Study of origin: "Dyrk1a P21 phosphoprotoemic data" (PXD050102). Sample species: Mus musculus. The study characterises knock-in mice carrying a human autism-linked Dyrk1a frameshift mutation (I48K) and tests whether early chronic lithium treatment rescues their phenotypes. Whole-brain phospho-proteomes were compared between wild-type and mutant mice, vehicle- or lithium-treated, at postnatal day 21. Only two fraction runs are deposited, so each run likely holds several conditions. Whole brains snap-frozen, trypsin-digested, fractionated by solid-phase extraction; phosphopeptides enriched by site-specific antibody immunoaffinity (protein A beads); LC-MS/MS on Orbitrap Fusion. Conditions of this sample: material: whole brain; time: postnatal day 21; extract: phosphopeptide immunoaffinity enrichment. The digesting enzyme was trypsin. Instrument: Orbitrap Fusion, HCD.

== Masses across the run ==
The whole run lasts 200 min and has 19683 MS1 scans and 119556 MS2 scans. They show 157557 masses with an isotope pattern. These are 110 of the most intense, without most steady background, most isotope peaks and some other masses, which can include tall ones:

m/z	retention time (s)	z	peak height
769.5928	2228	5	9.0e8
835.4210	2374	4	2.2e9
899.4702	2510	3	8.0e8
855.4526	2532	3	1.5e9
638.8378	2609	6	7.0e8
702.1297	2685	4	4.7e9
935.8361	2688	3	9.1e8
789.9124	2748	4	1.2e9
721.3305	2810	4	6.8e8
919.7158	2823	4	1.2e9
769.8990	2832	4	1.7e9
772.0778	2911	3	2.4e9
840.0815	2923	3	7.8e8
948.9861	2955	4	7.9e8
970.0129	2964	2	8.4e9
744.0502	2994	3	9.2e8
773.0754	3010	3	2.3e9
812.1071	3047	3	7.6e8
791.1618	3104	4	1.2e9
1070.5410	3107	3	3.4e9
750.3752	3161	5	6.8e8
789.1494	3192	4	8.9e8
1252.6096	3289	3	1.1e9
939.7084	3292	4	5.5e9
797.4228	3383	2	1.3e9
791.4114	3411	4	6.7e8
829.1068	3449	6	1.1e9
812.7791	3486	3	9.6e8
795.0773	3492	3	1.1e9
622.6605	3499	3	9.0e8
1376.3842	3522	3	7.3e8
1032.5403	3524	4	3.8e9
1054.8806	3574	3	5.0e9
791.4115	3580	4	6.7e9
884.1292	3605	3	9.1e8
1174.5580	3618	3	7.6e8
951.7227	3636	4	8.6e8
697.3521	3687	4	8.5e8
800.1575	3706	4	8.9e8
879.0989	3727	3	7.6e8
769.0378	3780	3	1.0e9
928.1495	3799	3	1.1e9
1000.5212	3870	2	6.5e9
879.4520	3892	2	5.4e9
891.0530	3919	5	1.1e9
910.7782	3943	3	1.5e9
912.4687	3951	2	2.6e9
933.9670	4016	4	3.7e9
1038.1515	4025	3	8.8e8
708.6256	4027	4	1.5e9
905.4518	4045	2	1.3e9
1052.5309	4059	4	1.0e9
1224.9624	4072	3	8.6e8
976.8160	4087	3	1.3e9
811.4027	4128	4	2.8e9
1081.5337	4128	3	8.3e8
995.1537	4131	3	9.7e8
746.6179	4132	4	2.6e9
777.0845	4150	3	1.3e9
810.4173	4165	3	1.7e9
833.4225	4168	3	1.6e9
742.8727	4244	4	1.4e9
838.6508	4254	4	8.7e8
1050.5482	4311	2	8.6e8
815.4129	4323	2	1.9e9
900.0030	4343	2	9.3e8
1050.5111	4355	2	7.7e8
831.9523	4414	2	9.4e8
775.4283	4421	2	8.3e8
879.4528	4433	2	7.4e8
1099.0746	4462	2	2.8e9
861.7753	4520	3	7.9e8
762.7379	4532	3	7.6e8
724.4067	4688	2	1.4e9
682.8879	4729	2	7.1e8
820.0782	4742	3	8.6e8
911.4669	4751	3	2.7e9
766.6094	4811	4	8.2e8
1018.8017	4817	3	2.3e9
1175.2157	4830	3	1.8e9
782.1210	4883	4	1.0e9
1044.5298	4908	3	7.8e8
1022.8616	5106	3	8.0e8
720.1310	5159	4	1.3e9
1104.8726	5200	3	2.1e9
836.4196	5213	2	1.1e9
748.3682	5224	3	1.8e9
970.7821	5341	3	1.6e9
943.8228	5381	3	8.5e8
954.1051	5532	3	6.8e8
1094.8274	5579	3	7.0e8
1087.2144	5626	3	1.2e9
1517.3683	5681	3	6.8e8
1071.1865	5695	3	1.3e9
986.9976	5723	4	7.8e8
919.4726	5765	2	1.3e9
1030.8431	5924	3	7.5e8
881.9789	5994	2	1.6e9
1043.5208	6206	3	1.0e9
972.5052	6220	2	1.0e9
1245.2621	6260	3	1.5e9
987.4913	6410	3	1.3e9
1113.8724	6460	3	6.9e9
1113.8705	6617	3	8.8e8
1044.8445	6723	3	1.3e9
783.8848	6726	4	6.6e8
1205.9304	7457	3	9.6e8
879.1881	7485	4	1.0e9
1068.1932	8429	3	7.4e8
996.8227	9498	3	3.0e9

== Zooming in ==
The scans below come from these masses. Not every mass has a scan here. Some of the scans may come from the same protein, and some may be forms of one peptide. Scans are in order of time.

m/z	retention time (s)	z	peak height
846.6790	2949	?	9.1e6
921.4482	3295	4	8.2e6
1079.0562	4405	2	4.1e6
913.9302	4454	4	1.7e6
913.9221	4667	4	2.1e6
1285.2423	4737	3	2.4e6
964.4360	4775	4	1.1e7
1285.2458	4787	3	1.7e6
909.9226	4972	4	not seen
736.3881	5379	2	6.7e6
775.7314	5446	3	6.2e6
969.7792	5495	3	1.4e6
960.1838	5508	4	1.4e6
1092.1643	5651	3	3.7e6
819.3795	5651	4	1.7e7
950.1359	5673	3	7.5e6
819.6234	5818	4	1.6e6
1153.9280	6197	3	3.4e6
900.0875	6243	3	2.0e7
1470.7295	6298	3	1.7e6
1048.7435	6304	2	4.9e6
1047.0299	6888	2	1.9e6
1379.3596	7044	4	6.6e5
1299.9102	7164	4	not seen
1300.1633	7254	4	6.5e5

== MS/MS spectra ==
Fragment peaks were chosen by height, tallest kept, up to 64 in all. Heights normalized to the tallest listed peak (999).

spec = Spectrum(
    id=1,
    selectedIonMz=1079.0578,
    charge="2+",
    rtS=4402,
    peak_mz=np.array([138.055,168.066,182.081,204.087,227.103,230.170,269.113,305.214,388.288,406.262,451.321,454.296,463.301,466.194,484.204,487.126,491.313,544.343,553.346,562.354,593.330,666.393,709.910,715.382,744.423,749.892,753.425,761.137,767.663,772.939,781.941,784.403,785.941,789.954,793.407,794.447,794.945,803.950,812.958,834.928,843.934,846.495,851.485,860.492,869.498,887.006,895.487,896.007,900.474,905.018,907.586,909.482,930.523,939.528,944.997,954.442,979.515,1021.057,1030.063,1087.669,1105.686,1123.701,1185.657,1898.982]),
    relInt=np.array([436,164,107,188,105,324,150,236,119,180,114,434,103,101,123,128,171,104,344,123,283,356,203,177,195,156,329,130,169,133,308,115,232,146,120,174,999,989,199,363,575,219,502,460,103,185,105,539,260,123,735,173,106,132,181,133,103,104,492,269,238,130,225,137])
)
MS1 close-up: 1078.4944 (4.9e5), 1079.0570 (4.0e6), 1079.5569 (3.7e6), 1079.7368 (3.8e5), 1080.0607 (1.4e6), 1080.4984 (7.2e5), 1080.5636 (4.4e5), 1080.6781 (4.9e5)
Putative IDs:
- [TMTpro]-TK[TMTpro]S[Phospho]PTPESSTIASY (fairly confident)
What each peak is: 182.081 -> y1, 227.103 -> internal PE, 269.113 -> y2, 305.214 -> tag ion, 406.262 -> b1, 666.393 -> b7-H3PO4^2, 709.910 -> b8-H3PO4^2, 715.382 -> b7^2, 749.892 -> b8-H2O^2, 753.425 -> b9-H3PO4^2, 793.407 -> b9-H2O^2, 803.950 -> b10-H3PO4^2, 843.934 -> b10-H2O^2, 860.492 -> b11-H3PO4^2, 896.007 -> b12-H3PO4^2, 900.474 -> b11-H2O^2, 907.586 -> b3-H3PO4, 909.482 -> b11^2, 939.528 -> b13-H3PO4^2, 944.997 -> b12^2, 954.442 -> y9, 979.515 -> b13-H2O^2, 1030.063 -> precursor-H3PO4^2, 1105.686 -> b5-H3PO4, 1185.657 -> b5-H2O

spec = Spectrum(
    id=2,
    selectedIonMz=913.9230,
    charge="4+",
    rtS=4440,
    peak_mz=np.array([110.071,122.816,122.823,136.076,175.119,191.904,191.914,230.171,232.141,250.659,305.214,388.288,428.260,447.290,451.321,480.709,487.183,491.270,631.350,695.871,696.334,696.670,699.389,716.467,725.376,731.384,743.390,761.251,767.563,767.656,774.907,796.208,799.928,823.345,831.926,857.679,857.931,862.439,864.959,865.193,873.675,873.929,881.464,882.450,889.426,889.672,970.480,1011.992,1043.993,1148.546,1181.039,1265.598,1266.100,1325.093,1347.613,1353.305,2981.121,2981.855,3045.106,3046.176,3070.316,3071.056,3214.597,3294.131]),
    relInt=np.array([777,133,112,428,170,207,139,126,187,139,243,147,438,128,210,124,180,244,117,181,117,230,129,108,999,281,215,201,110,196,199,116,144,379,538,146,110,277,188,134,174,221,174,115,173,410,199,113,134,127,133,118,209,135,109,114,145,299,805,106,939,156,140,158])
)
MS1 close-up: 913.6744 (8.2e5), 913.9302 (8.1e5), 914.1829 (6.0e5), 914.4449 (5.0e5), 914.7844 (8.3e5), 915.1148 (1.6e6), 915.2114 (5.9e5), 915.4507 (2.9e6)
Putative IDs:
- [TMTpro]-ERPISM[Oxidation]INEASNYNM[Oxidation]ASDYAVHPMS[Phospho]PVGR (fairly confident)
What each peak is: 110.071 -> immonium H, 136.076 -> immonium Y, 175.119 -> y1, 232.141 -> y2, 305.214 -> tag ion, 428.260 -> y4, 480.709 -> y8^2, 631.350 -> b8^2, 695.871 -> b9^2, 725.376 -> y7-H3PO4, 731.384 -> b10^2, 774.907 -> b11^2, 823.345 -> y7, 831.926 -> b12^2, 862.439 -> y8-H3PO4, 889.426 -> precursor-H3PO4^4, 889.672 -> precursor-H3PO4^4 M+1, 970.480 -> b14^2, 1043.993 -> b15^2

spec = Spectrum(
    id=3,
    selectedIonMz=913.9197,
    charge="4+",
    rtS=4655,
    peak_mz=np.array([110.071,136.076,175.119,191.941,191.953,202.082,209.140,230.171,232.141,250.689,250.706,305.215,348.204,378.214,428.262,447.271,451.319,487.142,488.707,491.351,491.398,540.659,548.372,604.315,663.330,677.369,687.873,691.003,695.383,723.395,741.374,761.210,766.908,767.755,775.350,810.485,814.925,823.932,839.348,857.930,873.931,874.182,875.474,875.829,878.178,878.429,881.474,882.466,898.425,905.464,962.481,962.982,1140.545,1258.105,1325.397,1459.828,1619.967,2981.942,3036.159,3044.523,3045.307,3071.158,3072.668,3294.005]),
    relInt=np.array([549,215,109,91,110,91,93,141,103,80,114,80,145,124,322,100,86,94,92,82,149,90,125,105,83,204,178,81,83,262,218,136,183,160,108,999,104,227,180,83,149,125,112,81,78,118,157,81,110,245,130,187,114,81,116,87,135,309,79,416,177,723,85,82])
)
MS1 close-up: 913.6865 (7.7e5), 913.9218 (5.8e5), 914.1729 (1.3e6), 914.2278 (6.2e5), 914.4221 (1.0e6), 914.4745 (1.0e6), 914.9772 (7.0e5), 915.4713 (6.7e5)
The same precursor as scan 2, but 4 min later. A modification may sit on another residue here, which would move the fragments between the two sites. Recurring here: scan 2's y1, y2 and y4.
Putative IDs:
- [TMTpro]-ERPISMINEASNYNM[Oxidation]ASDYAVHPM[Oxidation]S[Phospho]PVGR (fairly confident)
What each peak is: 110.071 -> immonium H, 136.076 -> immonium Y, 175.119 -> y1, 232.141 -> y2, 305.215 -> tag ion, 428.262 -> y4, 488.707 -> y8^2, 687.873 -> b9^2, 723.395 -> b10^2, 741.374 -> y7-H3PO4, 766.908 -> b11^2, 775.350 -> y7-CH4SO, 814.925 -> b12-H2O^2, 823.932 -> b12^2, 839.348 -> y7, 878.429 -> y8-H3PO4, 905.464 -> b13^2, 962.481 -> b14^2, 962.982 -> b14^2 M+1, 3045.307 -> y27-H2O

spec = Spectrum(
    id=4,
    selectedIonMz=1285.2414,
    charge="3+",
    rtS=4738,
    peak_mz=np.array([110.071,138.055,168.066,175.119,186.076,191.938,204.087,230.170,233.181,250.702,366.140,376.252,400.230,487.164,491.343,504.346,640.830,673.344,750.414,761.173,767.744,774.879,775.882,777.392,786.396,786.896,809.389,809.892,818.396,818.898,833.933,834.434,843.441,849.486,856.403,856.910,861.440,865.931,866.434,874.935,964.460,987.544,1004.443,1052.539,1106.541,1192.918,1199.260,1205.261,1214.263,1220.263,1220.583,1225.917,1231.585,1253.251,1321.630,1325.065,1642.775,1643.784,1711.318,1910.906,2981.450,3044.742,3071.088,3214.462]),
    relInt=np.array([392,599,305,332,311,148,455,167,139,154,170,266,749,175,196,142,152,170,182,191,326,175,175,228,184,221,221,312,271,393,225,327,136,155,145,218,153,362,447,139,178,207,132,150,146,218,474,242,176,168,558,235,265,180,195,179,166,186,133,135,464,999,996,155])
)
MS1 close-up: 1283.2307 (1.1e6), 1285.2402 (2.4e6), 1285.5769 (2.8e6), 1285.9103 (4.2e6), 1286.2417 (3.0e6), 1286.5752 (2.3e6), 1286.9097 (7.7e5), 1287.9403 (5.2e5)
Putative IDs:
- [TMTpro]-AM[Oxidation]VQVSDQTMHSIPTS[Phospho]PSHGSAAAYQGFS[Phospho]PQR (leaning)
- [TMTpro]-AM[Oxidation]VQVSDQTMHSIPT[Phospho]SPSHGSAAAYQGFS[Phospho]PQR (doubtful)
The peaks do not settle the modification site.
What each peak is under the best match: 110.071 -> immonium H, 175.119 -> y1, 376.252 -> b1, 400.230 -> y3, 673.344 -> y6-H3PO4, 750.414 -> b4, 774.879 -> b11^2, 809.389 -> b12-H2O^2, 809.892 -> b12-H2O^2 M+1, 818.396 -> b12^2, 818.898 -> b12^2 M+1, 849.486 -> b5, 865.931 -> b13-H2O^2, 866.434 -> b13-H2O^2 M+1, 874.935 -> b13^2, 964.460 -> y8-H3PO4, 987.544 -> b7-CH4SO, 1004.443 -> y19-H3PO4^2, 1106.541 -> y10-H3PO4, 1321.630 -> y13-H3PO4, 1642.775 -> y16-H3PO4, 1643.784 -> y16-H3PO4 M+1

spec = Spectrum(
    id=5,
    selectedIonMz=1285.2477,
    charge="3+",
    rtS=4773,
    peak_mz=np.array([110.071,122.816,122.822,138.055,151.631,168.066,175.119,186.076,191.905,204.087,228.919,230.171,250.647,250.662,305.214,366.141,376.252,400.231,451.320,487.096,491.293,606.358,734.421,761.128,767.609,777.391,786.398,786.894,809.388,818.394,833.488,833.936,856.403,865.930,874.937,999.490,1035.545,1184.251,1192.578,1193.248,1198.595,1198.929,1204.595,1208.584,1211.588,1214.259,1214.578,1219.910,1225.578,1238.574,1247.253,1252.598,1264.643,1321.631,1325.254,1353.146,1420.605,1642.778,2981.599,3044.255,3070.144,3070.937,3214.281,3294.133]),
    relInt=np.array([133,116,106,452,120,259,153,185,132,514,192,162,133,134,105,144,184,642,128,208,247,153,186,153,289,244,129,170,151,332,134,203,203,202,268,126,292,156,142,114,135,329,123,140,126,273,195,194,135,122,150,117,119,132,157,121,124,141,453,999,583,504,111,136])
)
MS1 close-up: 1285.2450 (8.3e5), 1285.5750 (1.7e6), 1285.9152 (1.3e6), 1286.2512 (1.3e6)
Putative IDs:
- [TMTpro]-AMVQVSDQTM[Oxidation]HSIPTS[Phospho]PSHGSAAAYQGFS[Phospho]PQR (tentative)
- [TMTpro]-AMVQVSDQTM[Oxidation]HS[Phospho]IPTSPSHGSAAAYQGFS[Phospho]PQR (doubtful)
- [TMTpro]-AMVQVSDQTM[Oxidation]HSIPTS[Phospho]PSHGS[Phospho]AAAYQGFSPQR (doubtful)
The peaks do not settle the modification site.
What each peak is under the best match: 110.071 -> immonium H, 175.119 -> y1, 305.214 -> tag ion, 376.252 -> b1, 400.231 -> y3, 606.358 -> b3, 734.421 -> b4, 809.388 -> b12-H2O^2, 818.394 -> b12^2, 833.488 -> b5, 865.930 -> b13-H2O^2, 874.937 -> b13^2, 1035.545 -> b7, 1264.643 -> b9, 1321.631 -> y13-H3PO4, 1642.778 -> y16-H3PO4

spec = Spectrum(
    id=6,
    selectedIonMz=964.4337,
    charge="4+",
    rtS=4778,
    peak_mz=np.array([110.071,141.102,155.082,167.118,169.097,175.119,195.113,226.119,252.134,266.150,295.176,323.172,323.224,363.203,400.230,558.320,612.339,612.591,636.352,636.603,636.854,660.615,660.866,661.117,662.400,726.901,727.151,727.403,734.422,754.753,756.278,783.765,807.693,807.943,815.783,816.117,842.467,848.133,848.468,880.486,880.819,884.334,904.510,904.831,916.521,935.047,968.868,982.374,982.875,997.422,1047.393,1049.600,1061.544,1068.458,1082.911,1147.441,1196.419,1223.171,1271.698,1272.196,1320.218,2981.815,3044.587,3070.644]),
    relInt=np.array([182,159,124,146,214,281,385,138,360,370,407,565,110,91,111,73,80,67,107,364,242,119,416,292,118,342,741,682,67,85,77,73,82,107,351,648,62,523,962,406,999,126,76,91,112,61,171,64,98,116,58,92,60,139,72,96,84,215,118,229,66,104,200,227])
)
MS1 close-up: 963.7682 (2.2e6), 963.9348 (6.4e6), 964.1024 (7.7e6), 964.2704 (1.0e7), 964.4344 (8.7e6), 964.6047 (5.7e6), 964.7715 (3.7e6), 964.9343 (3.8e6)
Putative IDs: none found

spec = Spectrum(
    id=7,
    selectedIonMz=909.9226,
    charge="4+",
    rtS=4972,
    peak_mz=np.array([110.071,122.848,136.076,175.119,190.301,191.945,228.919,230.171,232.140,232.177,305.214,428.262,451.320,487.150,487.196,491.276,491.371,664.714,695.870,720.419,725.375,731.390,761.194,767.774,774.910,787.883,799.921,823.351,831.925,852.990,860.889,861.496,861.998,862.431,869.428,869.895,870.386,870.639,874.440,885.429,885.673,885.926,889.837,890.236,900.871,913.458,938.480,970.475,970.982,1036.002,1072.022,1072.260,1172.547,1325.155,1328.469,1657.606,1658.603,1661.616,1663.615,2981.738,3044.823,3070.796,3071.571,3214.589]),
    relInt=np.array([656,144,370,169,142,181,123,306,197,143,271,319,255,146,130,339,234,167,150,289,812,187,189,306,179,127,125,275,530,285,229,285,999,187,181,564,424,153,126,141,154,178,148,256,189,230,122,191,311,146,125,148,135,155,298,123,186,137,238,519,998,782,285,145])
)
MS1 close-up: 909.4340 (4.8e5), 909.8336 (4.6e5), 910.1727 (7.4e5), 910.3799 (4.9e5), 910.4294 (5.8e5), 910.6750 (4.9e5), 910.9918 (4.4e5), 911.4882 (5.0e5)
Against scan 3, this peptide measures about 15.99 Da lighter. Recurring here: scan 3's y1, y2 and y4. Shifted by that mass: that scan's y7 to 823.351.
Putative IDs:
- [TMTpro]-ERPISM[Oxidation]INEASNYNMASDYAVHPMS[Phospho]PVGR (fairly confident)
What each peak is: 110.071 -> immonium H, 136.076 -> immonium Y, 175.119 -> y1, 232.140 -> y2, 305.214 -> tag ion, 428.262 -> y4, 695.870 -> b9^2, 725.375 -> y7-H3PO4, 731.390 -> b10^2, 774.910 -> b11^2, 823.351 -> y7, 831.925 -> b12^2, 862.431 -> y8-H3PO4, 885.429 -> precursor-H3PO4^4, 885.673 -> precursor-H3PO4^4 M+1, 885.926 -> precursor-H3PO4^4 M+2, 913.458 -> b13^2, 970.475 -> b14^2, 970.982 -> b14^2 M+1, 1036.002 -> b15^2, 1172.547 -> b18^2

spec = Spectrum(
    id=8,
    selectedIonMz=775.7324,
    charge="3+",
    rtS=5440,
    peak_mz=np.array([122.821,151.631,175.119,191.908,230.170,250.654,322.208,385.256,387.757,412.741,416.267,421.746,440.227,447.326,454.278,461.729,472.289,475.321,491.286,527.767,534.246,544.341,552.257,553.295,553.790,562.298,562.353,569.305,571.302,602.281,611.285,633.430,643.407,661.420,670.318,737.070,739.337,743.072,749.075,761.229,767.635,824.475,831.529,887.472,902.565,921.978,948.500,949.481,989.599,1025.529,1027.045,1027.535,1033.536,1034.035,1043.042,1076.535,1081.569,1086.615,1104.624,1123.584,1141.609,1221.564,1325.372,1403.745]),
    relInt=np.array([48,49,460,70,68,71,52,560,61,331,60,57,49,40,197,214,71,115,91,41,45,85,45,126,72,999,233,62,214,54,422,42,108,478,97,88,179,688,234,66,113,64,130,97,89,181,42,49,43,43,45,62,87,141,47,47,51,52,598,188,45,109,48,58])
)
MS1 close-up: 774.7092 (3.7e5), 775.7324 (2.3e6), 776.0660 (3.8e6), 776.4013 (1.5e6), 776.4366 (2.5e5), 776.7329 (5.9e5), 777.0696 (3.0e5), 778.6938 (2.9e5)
Putative IDs:
- [TMTpro]-GLSVLGASDPSDVRDS[Phospho]PLR (confident)
What each peak is: 175.119 -> y1, 385.256 -> y3, 412.741 -> y7-H3PO4^2, 447.326 -> a2, 454.278 -> y4-H3PO4, 461.729 -> y7^2, 475.321 -> b2, 534.246 -> y4-H2O, 544.341 -> b3-H2O, 552.257 -> y4, 562.298 -> y10-H3PO4^2, 562.353 -> b3, 569.305 -> y5-H3PO4, 602.281 -> y10-H2O^2, 611.285 -> y10^2, 633.430 -> a4, 643.407 -> b4-H2O, 661.420 -> b4, 670.318 -> internal PSDVRD, 743.072 -> precursor-H3PO4^3, 824.475 -> y7-H3PO4, 831.529 -> b6, 887.472 -> b15^2, 902.565 -> b7, 921.978 -> b16-H3PO4^2, 989.599 -> b8, 1027.045 -> b18-H3PO4^2, 1086.615 -> b9-H2O, 1104.624 -> b9, 1123.584 -> y10-H3PO4, 1221.564 -> y10, 1403.745 -> b12

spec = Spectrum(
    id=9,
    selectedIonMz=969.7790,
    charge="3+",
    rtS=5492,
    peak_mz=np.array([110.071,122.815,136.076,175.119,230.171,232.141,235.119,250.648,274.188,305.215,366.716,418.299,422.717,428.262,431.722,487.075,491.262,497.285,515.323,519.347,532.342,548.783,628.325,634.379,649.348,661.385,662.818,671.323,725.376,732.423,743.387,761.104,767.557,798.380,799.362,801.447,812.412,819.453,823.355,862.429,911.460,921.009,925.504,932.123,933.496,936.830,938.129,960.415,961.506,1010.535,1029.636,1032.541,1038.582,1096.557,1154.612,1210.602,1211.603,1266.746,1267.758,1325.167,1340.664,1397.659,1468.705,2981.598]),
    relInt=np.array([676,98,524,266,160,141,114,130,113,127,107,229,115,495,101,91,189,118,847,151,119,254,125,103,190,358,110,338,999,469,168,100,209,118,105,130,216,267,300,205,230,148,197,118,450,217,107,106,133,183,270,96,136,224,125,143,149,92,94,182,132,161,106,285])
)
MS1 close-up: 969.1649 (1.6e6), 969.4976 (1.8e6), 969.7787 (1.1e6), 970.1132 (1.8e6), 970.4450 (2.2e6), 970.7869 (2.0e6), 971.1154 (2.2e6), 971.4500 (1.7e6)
Compared with scan 7, the neutral mass is about 729.35 Da lighter. Recurring here: scan 7's y1, y2, y4 and y7.
Putative IDs:
- [TMTpro]-INEASNYNMASDYAVHPMS[Phospho]PVGR (confident)
What each peak is: 110.071 -> immonium H, 136.076 -> immonium Y, 175.119 -> y1, 232.141 -> y2, 235.119 -> internal HP, 305.215 -> tag ion, 418.299 -> b1, 428.262 -> y4, 431.722 -> y8-H3PO4^2, 497.285 -> y5-H3PO4, 532.342 -> b2, 628.325 -> y6-H3PO4, 661.385 -> b3, 725.376 -> y7-H3PO4, 732.423 -> b4, 801.447 -> b5-H2O, 819.453 -> b5, 823.355 -> y7, 862.429 -> y8-H3PO4, 933.496 -> b6, 960.415 -> y8, 961.506 -> y9-H3PO4, 1032.541 -> y10-H3PO4, 1096.557 -> b7, 1210.602 -> b8, 1211.603 -> b8 M+1, 1397.659 -> y13-H3PO4, 1468.705 -> y14-H3PO4

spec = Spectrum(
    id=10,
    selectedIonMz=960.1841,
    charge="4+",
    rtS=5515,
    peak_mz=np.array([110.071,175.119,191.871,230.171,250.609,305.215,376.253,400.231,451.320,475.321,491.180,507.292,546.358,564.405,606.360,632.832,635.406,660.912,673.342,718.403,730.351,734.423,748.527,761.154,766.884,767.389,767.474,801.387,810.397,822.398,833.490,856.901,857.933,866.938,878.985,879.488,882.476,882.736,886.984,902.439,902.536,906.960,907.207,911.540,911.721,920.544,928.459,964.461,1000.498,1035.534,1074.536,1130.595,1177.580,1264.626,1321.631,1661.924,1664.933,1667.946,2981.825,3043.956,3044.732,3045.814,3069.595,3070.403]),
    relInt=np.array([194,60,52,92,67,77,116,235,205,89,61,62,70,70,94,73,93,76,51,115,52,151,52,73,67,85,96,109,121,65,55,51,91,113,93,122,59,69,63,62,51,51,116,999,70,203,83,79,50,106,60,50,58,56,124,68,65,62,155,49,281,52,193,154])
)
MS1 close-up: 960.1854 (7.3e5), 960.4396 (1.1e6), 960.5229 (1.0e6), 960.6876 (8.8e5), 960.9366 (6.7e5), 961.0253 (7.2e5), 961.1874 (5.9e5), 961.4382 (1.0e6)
Putative IDs:
- [TMTpro]-AMVQVSDQTMHSIPTS[Phospho]PSHGSAAAYQGFS[Phospho]PQR (leaning)
- [TMTpro]-AMVQVSDQTMHSIPT[Phospho]SPSHGSAAAYQGFS[Phospho]PQR (doubtful)
- [TMTpro]-AMVQVSDQTMHSIPTSPS[Phospho]HGSAAAYQGFS[Phospho]PQR (doubtful)
The peaks do not settle the modification site.
What each peak is under the best match: 110.071 -> immonium H, 175.119 -> y1, 305.215 -> tag ion, 376.253 -> b1, 400.231 -> y3, 507.292 -> b2, 606.360 -> b3, 673.342 -> y6-H3PO4, 734.423 -> b4, 766.884 -> b11^2, 767.389 -> b11^2 M+1, 810.397 -> b12^2, 833.490 -> b5, 857.933 -> b13-H2O^2, 866.938 -> b13^2, 906.960 -> b14-NH3^2, 964.461 -> y8-H3PO4, 1000.498 -> b16-H3PO4^2, 1177.580 -> y11-H3PO4, 1321.631 -> y13-H3PO4

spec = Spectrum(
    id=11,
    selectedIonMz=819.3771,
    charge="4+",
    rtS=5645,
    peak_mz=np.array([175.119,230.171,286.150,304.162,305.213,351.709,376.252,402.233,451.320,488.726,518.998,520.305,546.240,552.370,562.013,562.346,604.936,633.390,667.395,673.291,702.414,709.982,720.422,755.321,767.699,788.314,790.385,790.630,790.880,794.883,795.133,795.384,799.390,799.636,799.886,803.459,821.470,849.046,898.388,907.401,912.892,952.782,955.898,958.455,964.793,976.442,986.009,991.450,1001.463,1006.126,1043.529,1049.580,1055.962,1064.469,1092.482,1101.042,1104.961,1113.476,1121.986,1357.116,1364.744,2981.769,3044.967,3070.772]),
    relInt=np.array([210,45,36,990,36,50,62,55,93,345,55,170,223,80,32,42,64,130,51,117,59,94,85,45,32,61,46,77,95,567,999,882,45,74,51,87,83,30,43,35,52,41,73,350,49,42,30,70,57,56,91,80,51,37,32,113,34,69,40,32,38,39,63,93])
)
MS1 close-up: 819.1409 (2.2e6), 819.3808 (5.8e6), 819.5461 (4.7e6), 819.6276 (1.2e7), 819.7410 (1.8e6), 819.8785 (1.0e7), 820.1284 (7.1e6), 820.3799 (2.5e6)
Putative IDs:
- [TMTpro]-AGSISTLDSLDFARYS[Phospho]DDGNRETDER (leaning)
- [TMTpro]-AGSISTLDS[Phospho]LDFARYSDDGNRETDER (doubtful)
The peaks do not settle the modification site.
What each peak is under the best match: 175.119 -> y1, 286.150 -> y2-H2O, 304.162 -> y2, 305.213 -> tag ion, 376.252 -> b1, 488.726 -> y8^2, 520.305 -> b3, 546.240 -> y9^2, 633.390 -> b4, 702.414 -> b5-H2O, 720.422 -> b5, 794.883 -> precursor-H3PO4^4, 795.133 -> precursor-H3PO4^4 M+1, 795.384 -> precursor-H3PO4^4 M+2, 803.459 -> b6-H2O, 821.470 -> b6, 976.442 -> y8, 986.009 -> b16-H3PO4^2, 1043.529 -> b17-H3PO4^2, 1049.580 -> b8, 1064.469 -> y18-H3PO4^2, 1101.042 -> b18-H3PO4^2, 1121.986 -> y19-H3PO4^2

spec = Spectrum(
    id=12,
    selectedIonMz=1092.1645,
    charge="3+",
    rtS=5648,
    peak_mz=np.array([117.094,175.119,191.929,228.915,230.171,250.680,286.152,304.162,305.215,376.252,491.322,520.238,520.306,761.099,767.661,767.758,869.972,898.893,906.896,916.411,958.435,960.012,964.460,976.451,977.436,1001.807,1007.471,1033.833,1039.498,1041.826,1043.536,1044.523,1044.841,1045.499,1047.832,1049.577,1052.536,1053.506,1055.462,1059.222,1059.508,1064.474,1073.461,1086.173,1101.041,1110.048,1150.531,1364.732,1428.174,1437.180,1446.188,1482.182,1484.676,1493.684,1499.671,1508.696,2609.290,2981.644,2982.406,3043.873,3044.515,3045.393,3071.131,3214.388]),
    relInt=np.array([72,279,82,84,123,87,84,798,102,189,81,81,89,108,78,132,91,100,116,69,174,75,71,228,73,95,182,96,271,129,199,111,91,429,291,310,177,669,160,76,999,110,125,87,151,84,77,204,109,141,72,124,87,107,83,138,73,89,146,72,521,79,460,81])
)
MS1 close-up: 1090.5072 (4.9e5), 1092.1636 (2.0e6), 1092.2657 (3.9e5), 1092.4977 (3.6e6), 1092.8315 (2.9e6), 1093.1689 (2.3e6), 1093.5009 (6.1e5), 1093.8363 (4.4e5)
Putative IDs:
- [TMTpro]-AGSISTLDSLDFARYSDDGNRET[Phospho]DER (tentative)
- [TMTpro]-AGSISTLDSLDFARYS[Phospho]DDGNRETDER (tentative)
The peaks do not settle the modification site.
What each peak is under the best match: 175.119 -> y1, 286.152 -> y2-H2O, 304.162 -> y2, 305.215 -> tag ion, 376.252 -> b1, 520.306 -> b3, 869.972 -> b14^2, 906.896 -> y15-H3PO4^2, 958.435 -> y8-H3PO4, 1043.536 -> b17-H2O^2, 1049.577 -> b8, 1052.536 -> b17^2, 1059.508 -> precursor-H3PO4^3, 1064.474 -> y18-H3PO4^2, 1073.461 -> y9-H3PO4, 1086.173 -> precursor-H2O^3, 1101.041 -> b18-H2O^2, 1110.048 -> b18^2, 1364.732 -> b11, 1437.180 -> b24-H3PO4^2

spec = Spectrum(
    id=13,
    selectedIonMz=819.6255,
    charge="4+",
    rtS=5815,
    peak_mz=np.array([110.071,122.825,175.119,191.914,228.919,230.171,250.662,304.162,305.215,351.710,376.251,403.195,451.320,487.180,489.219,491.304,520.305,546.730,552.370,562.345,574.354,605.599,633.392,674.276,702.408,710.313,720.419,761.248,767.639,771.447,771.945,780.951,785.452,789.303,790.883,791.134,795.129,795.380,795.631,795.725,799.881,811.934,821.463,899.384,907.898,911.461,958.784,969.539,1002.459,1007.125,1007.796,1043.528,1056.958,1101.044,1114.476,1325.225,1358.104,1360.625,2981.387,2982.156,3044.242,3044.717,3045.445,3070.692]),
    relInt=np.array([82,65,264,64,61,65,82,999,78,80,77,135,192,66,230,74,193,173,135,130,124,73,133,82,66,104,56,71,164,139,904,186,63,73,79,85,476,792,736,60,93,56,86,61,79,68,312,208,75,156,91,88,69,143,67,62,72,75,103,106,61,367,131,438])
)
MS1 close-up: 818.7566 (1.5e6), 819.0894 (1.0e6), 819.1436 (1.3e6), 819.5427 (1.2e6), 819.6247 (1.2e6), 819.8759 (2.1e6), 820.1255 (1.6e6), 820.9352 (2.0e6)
Putative IDs:
- [TMTpro]-AGSISTLDS[Phospho]LDFARYSDDGN[Deamidated]RETDER (fairly confident)
What each peak is: 175.119 -> y1, 304.162 -> y2, 305.215 -> tag ion, 376.251 -> b1, 403.195 -> y6^2, 489.219 -> y8^2, 520.305 -> b3, 546.730 -> y9^2, 633.392 -> b4, 702.408 -> b5-H2O, 720.419 -> b5, 795.129 -> precursor-H3PO4^4, 795.380 -> precursor-H3PO4^4 M+1, 795.631 -> precursor-H3PO4^4 M+2, 821.463 -> b6, 907.898 -> y15-NH3^2, 1043.528 -> b17-H3PO4^2, 1101.044 -> b18-H3PO4^2

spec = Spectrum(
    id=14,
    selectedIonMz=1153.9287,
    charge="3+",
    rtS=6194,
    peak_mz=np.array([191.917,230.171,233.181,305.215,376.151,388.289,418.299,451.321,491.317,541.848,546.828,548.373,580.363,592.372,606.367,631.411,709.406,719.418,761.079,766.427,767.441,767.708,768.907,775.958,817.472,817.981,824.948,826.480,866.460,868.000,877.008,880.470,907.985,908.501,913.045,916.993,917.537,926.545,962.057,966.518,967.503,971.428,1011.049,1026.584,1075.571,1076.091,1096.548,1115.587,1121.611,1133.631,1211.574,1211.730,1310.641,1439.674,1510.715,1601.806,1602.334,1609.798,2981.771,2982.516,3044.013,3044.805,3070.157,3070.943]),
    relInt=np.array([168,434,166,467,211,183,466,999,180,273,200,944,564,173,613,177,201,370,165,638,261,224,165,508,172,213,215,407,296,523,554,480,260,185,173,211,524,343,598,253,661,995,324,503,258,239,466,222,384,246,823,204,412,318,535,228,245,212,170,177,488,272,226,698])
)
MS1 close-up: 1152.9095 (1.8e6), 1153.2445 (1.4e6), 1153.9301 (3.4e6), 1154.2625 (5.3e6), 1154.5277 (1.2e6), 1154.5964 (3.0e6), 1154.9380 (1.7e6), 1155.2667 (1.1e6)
Putative IDs:
- [TMTpro]-LYK[TMTpro]S[Phospho]EPELTTVAEVDESNGEEK[TMTpro] (confident)
What each peak is: 305.215 -> tag ion, 418.299 -> b1, 451.321 -> y1, 541.848 -> b4-H3PO4^2, 580.363 -> y2, 606.367 -> b5-H3PO4^2, 709.406 -> y3, 719.418 -> b7-H3PO4^2, 766.427 -> y4, 775.958 -> b8-H3PO4^2, 824.948 -> b8^2, 826.480 -> b9-H3PO4^2, 866.460 -> b9-H2O^2, 877.008 -> b10-H3PO4^2, 880.470 -> y5, 916.993 -> b10-H2O^2, 926.545 -> b11-H3PO4^2, 962.057 -> b12-H3PO4^2, 966.518 -> b11-H2O^2, 967.503 -> y6, 1011.049 -> b12^2, 1026.584 -> b13-H3PO4^2, 1075.571 -> b13^2, 1096.548 -> y7, 1133.631 -> b15-H3PO4^2, 1211.574 -> y8, 1211.730 -> b5-H3PO4, 1310.641 -> y9, 1439.674 -> y10, 1510.715 -> y11, 1609.798 -> y12

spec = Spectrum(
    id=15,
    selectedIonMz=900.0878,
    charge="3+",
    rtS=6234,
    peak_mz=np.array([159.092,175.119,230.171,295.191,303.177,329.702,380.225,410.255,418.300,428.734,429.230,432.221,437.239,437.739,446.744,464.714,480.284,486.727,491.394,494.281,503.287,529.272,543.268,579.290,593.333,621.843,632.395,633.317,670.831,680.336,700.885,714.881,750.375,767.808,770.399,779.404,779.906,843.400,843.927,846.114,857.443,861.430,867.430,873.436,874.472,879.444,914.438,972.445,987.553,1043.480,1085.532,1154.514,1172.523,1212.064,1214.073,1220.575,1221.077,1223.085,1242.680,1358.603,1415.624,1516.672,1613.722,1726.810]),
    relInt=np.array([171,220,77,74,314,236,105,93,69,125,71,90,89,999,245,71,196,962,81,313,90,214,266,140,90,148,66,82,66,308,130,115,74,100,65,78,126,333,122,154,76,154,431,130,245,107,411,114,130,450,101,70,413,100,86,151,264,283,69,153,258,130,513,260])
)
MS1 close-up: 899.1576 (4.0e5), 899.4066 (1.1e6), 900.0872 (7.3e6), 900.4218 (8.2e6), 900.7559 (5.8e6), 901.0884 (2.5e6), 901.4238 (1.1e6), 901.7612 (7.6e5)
Putative IDs:
- [TMTpro]-RQS[Phospho]TDLPTGWEEAYTFEGAR (confident)
What each peak is: 159.092 -> immonium W, 175.119 -> y1, 295.191 -> b2^2, 303.177 -> y3, 329.702 -> b3-H3PO4^2, 380.225 -> b4-H3PO4^2, 432.221 -> y4, 437.739 -> b5-H3PO4^2, 486.727 -> b5^2, 494.281 -> b6-H3PO4^2, 543.268 -> b6^2, 579.290 -> y5, 593.333 -> b8-H3PO4^2, 621.843 -> b9-H3PO4^2, 633.317 -> b8-H2O^2, 670.831 -> b9^2, 680.336 -> y6, 714.881 -> b10-H3PO4^2, 779.404 -> b11-H3PO4^2, 779.906 -> b11-H3PO4^2 M+1, 843.400 -> y7, 843.927 -> b12-H3PO4^2, 867.430 -> precursor-H3PO4^3, 874.472 -> b5-H3PO4, 879.444 -> b13-H3PO4^2, 914.438 -> y8, 972.445 -> b5, 987.553 -> b6-H3PO4, 1043.480 -> y9, 1085.532 -> b6, 1154.514 -> y10-H2O, 1172.523 -> y10, 1242.680 -> b9-H3PO4, 1358.603 -> y11, 1415.624 -> y12, 1516.672 -> y13, 1613.722 -> y14, 1726.810 -> y15

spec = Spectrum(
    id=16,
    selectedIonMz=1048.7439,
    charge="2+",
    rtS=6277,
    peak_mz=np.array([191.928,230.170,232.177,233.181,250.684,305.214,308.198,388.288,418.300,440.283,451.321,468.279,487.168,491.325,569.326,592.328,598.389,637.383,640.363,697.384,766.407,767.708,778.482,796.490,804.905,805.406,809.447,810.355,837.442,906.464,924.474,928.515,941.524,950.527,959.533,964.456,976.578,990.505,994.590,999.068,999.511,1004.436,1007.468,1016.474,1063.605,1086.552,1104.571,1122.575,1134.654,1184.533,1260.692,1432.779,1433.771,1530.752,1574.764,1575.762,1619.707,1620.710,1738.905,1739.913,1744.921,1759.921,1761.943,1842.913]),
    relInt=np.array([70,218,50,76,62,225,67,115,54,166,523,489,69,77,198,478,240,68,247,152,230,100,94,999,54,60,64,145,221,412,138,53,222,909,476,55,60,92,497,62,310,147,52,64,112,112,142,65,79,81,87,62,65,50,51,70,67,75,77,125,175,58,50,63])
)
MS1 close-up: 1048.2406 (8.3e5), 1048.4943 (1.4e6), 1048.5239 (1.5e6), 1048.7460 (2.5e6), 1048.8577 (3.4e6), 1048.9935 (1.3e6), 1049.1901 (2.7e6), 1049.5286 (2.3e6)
Putative IDs: no reliable match

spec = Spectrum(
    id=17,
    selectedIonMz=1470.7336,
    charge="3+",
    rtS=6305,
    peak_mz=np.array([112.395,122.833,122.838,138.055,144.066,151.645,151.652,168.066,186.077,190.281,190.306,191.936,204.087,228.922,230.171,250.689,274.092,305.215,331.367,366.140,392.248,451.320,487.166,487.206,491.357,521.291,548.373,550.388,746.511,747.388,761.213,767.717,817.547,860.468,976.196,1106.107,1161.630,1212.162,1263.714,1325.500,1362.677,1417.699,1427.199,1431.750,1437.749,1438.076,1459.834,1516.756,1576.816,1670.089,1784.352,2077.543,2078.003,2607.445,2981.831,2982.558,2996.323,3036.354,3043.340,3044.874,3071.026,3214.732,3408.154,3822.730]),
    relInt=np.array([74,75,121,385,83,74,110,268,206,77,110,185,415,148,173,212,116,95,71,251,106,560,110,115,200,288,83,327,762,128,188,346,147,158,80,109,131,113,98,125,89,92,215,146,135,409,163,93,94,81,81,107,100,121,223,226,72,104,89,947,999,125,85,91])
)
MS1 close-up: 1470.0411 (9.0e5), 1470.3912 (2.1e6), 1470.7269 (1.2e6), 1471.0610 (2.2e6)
Putative IDs:
- [TMTpro]-SEPELTTVAEVDES[Phospho]N[Deamidated]GEEK[TMTpro]SEPVSETEAPVVK[TMTpro] selected as M+1 (fairly confident)
What each peak is: 305.215 -> tag ion, 392.248 -> b1, 451.320 -> y1, 521.291 -> b2, 550.388 -> y2, 746.511 -> y4, 747.388 -> b4, 817.547 -> y5, 860.468 -> b5, 1161.630 -> b8, 1212.162 -> y17^2, 1263.714 -> y9, 1417.699 -> y20^2, 1437.749 -> precursor-H3PO4^3, 1438.076 -> precursor-H3PO4^3 M+1, 1459.834 -> y11

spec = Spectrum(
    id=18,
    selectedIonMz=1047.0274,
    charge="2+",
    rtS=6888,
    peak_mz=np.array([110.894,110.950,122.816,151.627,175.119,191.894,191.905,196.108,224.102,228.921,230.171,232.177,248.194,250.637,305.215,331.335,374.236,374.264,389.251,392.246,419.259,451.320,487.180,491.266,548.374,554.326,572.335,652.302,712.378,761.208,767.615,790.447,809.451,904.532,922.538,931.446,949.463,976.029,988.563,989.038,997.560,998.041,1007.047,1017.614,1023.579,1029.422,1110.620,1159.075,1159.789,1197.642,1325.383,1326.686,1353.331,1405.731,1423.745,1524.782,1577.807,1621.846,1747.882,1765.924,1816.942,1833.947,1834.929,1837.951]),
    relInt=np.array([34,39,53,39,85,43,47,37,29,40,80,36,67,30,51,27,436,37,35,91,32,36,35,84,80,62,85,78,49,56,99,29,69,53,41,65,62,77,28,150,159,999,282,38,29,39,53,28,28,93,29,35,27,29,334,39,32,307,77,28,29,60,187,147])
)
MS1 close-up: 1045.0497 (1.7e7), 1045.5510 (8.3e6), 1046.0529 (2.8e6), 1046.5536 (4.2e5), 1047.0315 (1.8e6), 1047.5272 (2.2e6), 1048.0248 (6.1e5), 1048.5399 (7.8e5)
Putative IDs:
- [TMTpro]-S[Phospho]PTPESSTIASYVTLR (confident)
What each peak is: 175.119 -> y1, 305.215 -> tag ion, 389.251 -> y3, 572.335 -> b3-H3PO4, 652.302 -> b3-H2O, 712.378 -> y13^2, 809.451 -> y7, 904.532 -> y8-H2O, 922.538 -> y8, 998.041 -> precursor-H3PO4^2, 1023.579 -> y9, 1110.620 -> y10, 1197.642 -> y11, 1326.686 -> y12, 1405.731 -> y13-H2O, 1423.745 -> y13, 1524.782 -> y14, 1621.846 -> y15

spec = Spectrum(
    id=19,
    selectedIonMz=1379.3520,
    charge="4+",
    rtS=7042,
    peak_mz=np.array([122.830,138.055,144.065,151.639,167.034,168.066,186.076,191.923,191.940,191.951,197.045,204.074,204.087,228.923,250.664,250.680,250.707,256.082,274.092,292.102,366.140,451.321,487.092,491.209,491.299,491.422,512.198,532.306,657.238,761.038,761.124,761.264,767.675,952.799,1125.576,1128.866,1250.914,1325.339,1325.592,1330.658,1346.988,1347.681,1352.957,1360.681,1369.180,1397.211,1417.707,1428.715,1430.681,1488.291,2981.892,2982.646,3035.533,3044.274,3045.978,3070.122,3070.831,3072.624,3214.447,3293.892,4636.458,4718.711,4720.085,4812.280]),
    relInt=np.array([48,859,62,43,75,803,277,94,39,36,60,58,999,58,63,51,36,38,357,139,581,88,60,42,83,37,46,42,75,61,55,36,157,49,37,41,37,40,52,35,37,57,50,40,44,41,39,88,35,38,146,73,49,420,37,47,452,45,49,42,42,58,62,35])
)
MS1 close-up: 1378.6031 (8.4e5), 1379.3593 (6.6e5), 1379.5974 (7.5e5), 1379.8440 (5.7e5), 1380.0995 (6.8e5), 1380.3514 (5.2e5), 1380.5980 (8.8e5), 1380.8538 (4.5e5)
Putative IDs: no reliable match

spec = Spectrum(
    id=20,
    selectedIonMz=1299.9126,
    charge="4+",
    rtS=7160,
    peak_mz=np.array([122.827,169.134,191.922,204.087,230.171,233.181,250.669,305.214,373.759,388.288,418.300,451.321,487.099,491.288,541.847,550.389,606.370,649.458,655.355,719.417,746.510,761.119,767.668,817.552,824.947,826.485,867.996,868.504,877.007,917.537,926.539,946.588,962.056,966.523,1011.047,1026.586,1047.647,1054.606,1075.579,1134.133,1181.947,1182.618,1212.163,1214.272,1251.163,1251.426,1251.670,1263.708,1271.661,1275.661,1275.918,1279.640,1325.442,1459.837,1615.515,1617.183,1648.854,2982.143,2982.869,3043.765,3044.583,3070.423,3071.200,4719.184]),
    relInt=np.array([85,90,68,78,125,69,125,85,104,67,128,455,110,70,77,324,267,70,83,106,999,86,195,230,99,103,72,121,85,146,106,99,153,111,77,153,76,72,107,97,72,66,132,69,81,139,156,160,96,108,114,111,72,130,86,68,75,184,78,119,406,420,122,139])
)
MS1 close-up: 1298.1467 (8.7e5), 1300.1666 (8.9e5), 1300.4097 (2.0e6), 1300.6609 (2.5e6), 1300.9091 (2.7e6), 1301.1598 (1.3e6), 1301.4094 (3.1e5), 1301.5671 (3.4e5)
Compared with scan 14, the neutral mass is about 1736.86 Da heavier. The peaks in common include scan 14's b1, b8^2, b12^2, b13^2 and y1.
Putative IDs:
- [TMTpro]-LYK[TMTpro]S[Phospho]EPELTTVAEVDES[Phospho]NGEEK[TMTpro]SEPVSETEAPVVK[TMTpro] (fairly confident)
What each peak is: 305.214 -> tag ion, 373.759 -> y4^2, 418.300 -> b1, 451.321 -> y1, 541.847 -> b4-H3PO4^2, 550.389 -> y2, 606.370 -> b5-H3PO4^2, 649.458 -> y3, 655.355 -> b5^2, 719.417 -> b7-H3PO4^2, 746.510 -> y4, 817.552 -> y5, 824.947 -> b8^2, 826.485 -> b9-H3PO4^2, 877.007 -> b10-H3PO4^2, 926.539 -> b11-H3PO4^2, 946.588 -> y6, 962.056 -> b12-H3PO4^2, 966.523 -> b11-H2O^2, 1011.047 -> b12^2, 1026.586 -> b13-H3PO4^2, 1047.647 -> y7, 1054.606 -> y14^2, 1075.579 -> b13^2, 1182.618 -> b15^2, 1212.163 -> y17^2, 1263.708 -> y9, 1459.837 -> y11

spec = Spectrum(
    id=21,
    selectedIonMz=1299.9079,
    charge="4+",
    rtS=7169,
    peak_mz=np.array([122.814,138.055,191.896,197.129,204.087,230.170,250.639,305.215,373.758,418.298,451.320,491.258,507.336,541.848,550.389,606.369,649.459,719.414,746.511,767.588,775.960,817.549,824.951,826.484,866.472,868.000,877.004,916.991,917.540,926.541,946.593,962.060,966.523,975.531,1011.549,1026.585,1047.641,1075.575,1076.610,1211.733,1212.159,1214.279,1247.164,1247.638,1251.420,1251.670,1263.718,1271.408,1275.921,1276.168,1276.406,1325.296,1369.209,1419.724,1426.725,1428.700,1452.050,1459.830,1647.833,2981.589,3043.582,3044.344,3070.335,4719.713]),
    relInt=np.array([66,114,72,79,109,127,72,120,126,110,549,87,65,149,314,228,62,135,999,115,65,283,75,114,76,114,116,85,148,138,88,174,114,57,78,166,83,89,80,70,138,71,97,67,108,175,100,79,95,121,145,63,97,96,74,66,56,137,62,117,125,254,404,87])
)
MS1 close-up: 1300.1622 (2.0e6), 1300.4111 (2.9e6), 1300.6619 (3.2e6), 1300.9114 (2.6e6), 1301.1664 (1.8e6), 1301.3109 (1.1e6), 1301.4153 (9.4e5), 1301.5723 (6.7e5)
The same precursor as scan 20 and at about the same time. The peaks in common include scan 20's y4, y4^2, y5, y6, y7, y9, y11 and y17^2.
Putative IDs:
- [TMTpro]-LYK[TMTpro]S[Phospho]EPELTTVAEVDES[Phospho]NGEEK[TMTpro]SEPVSETEAPVVK[TMTpro] (leaning)
- [TMTpro]-LYK[TMTpro]S[Phospho]EPELTTVAEVDESNGEEK[TMTpro]S[Phospho]EPVSETEAPVVK[TMTpro] (doubtful)
The peaks do not settle the modification site.
What each peak is under the best match: 197.129 -> internal PV, 305.215 -> tag ion, 373.758 -> y4^2, 418.298 -> b1, 451.320 -> y1, 507.336 -> b3^2, 541.848 -> b4-H3PO4^2, 550.389 -> y2, 606.369 -> b5-H3PO4^2, 649.459 -> y3, 719.414 -> b7-H3PO4^2, 746.511 -> y4, 775.960 -> b8-H3PO4^2, 817.549 -> y5, 824.951 -> b8^2, 826.484 -> b9-H3PO4^2, 866.472 -> b9-H2O^2, 877.004 -> b10-H3PO4^2, 916.991 -> b10-H2O^2, 926.541 -> b11-H3PO4^2, 946.593 -> y6, 962.060 -> b12-H3PO4^2, 966.523 -> b11-H2O^2, 975.531 -> b11^2, 1026.585 -> b13-H3PO4^2, 1047.641 -> y7, 1075.575 -> b13^2, 1211.733 -> b5-H3PO4, 1212.159 -> y17^2, 1263.718 -> y9, 1459.830 -> y11

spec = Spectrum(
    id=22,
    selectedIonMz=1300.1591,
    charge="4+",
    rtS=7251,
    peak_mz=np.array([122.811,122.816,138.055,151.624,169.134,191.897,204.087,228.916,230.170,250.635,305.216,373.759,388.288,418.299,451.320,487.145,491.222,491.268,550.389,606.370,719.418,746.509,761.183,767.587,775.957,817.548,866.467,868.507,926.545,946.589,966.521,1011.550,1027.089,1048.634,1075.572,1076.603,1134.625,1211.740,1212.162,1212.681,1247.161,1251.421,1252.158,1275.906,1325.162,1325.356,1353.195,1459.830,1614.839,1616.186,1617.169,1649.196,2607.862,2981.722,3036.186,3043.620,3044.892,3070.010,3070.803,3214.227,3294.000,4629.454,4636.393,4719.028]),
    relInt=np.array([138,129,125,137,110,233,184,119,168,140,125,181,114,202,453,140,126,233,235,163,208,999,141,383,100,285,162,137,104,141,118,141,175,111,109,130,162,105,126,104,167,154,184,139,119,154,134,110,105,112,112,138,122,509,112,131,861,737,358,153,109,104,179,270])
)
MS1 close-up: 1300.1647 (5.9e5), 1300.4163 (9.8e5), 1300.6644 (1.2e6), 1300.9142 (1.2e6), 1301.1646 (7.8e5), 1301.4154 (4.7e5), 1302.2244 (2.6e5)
Putative IDs:
- [TMTpro]-LYK[TMTpro]S[Phospho]EPELTTVAEVDES[Phospho]NGEEK[TMTpro]SEPVSETEAPVVK[TMTpro] selected as M+1 (doubtful)
- [TMTpro]-LYK[TMTpro]S[Phospho]EPELTTVAEVDESN[Deamidated]GEEK[TMTpro]S[Phospho]EPVSETEAPVVK[TMTpro] (doubtful)
- [TMTpro]-LYK[TMTpro]S[Phospho]EPELT[Phospho]TVAEVDESNGEEK[TMTpro]SEPVSETEAPVVK[TMTpro] selected as M+1 (doubtful)
- [TMTpro]-LYK[TMTpro]S[Phospho]EPELTTVAEVDESNGEEK[TMTpro]S[Phospho]EPVSETEAPVVK[TMTpro] selected as M+1 (doubtful)
What each peak is under the best match: 305.216 -> tag ion, 373.759 -> y4^2, 418.299 -> b1, 451.320 -> y1, 550.389 -> y2, 606.370 -> b5-H3PO4^2, 719.418 -> b7-H3PO4^2, 746.509 -> y4, 775.957 -> b8-H3PO4^2, 817.548 -> y5, 866.467 -> b9-H2O^2, 926.545 -> b11-H3PO4^2, 946.589 -> y6, 966.521 -> b11-H2O^2, 1075.572 -> b13^2, 1211.740 -> b5-H3PO4, 1212.162 -> y17^2, 1459.830 -> y11

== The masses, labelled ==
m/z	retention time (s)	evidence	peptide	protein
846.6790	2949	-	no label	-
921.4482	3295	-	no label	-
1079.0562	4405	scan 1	[TMTpro]-TK[TMTpro]S[Phospho]PTPESSTIASY	Plekha5
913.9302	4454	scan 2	[TMTpro]-ERPISM[Oxidation]INEASNYNM[Oxidation]ASDYAVHPMS[Phospho]PVGR	Plekha5
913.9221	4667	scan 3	[TMTpro]-ERPISMINEASNYNM[Oxidation]ASDYAVHPM[Oxidation]S[Phospho]PVGR	Plekha5
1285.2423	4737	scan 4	[TMTpro]-AM[Oxidation]VQVSDQTMHSIPTS[Phospho]PSHGSAAAYQGFS[Phospho]PQR (site uncertain)	Plekha5
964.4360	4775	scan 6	no label	-
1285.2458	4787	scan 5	[TMTpro]-AMVQVSDQTM[Oxidation]HSIPTS[Phospho]PSHGSAAAYQGFS[Phospho]PQR (uncertain)	Plekha5, if the peptide is right
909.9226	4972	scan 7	[TMTpro]-ERPISM[Oxidation]INEASNYNMASDYAVHPMS[Phospho]PVGR	Plekha5
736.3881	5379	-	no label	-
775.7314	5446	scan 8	[TMTpro]-GLSVLGASDPSDVRDS[Phospho]PLR	Plekha5
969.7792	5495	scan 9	[TMTpro]-INEASNYNMASDYAVHPMS[Phospho]PVGR	Plekha5
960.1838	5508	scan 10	[TMTpro]-AMVQVSDQTMHSIPTS[Phospho]PSHGSAAAYQGFS[Phospho]PQR (site uncertain)	Plekha5
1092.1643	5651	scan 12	[TMTpro]-AGSISTLDSLDFARYSDDGNRET[Phospho]DER (site uncertain)	Relch
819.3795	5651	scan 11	[TMTpro]-AGSISTLDSLDFARYS[Phospho]DDGNRETDER (site uncertain)	Relch
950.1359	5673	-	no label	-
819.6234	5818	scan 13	[TMTpro]-AGSISTLDS[Phospho]LDFARYSDDGN[Deamidated]RETDER	Relch
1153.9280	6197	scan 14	[TMTpro]-LYK[TMTpro]S[Phospho]EPELTTVAEVDESNGEEK[TMTpro]	Plekha5
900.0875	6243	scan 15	[TMTpro]-RQS[Phospho]TDLPTGWEEAYTFEGAR	Plekha5
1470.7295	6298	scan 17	[TMTpro]-SEPELTTVAEVDES[Phospho]N[Deamidated]GEEK[TMTpro]SEPVSETEAPVVK[TMTpro] selected as M+1	Plekha5
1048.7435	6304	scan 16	no label	-
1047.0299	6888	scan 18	[TMTpro]-S[Phospho]PTPESSTIASYVTLR	Plekha5
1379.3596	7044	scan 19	no label	-
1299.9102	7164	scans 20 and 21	[TMTpro]-LYK[TMTpro]S[Phospho]EPELTTVAEVDES[Phospho]NGEEK[TMTpro]SEPVSETEAPVVK[TMTpro]	Plekha5
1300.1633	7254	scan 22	[TMTpro]-LYK[TMTpro]S[Phospho]EPELTTVAEVDES[Phospho]NGEEK[TMTpro]SEPVSETEAPVVK[TMTpro] selected as M+1 (modification uncertain)	Plekha5

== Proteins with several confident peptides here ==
- Scans 1, 2, 3, 4, 7, 8, 9, 10, 14, 15, 17, 18, 20, 21 and 22: 10 peptides of Pleckstrin homology domain containing, family A member 5 (Plekha5, E9Q6H8). These scans cover residues 54-73, 117-145, 535-566, 972-1006, 1018-1035 and 1088-1106 of its 1269 residues. Scan 5 may belong here too.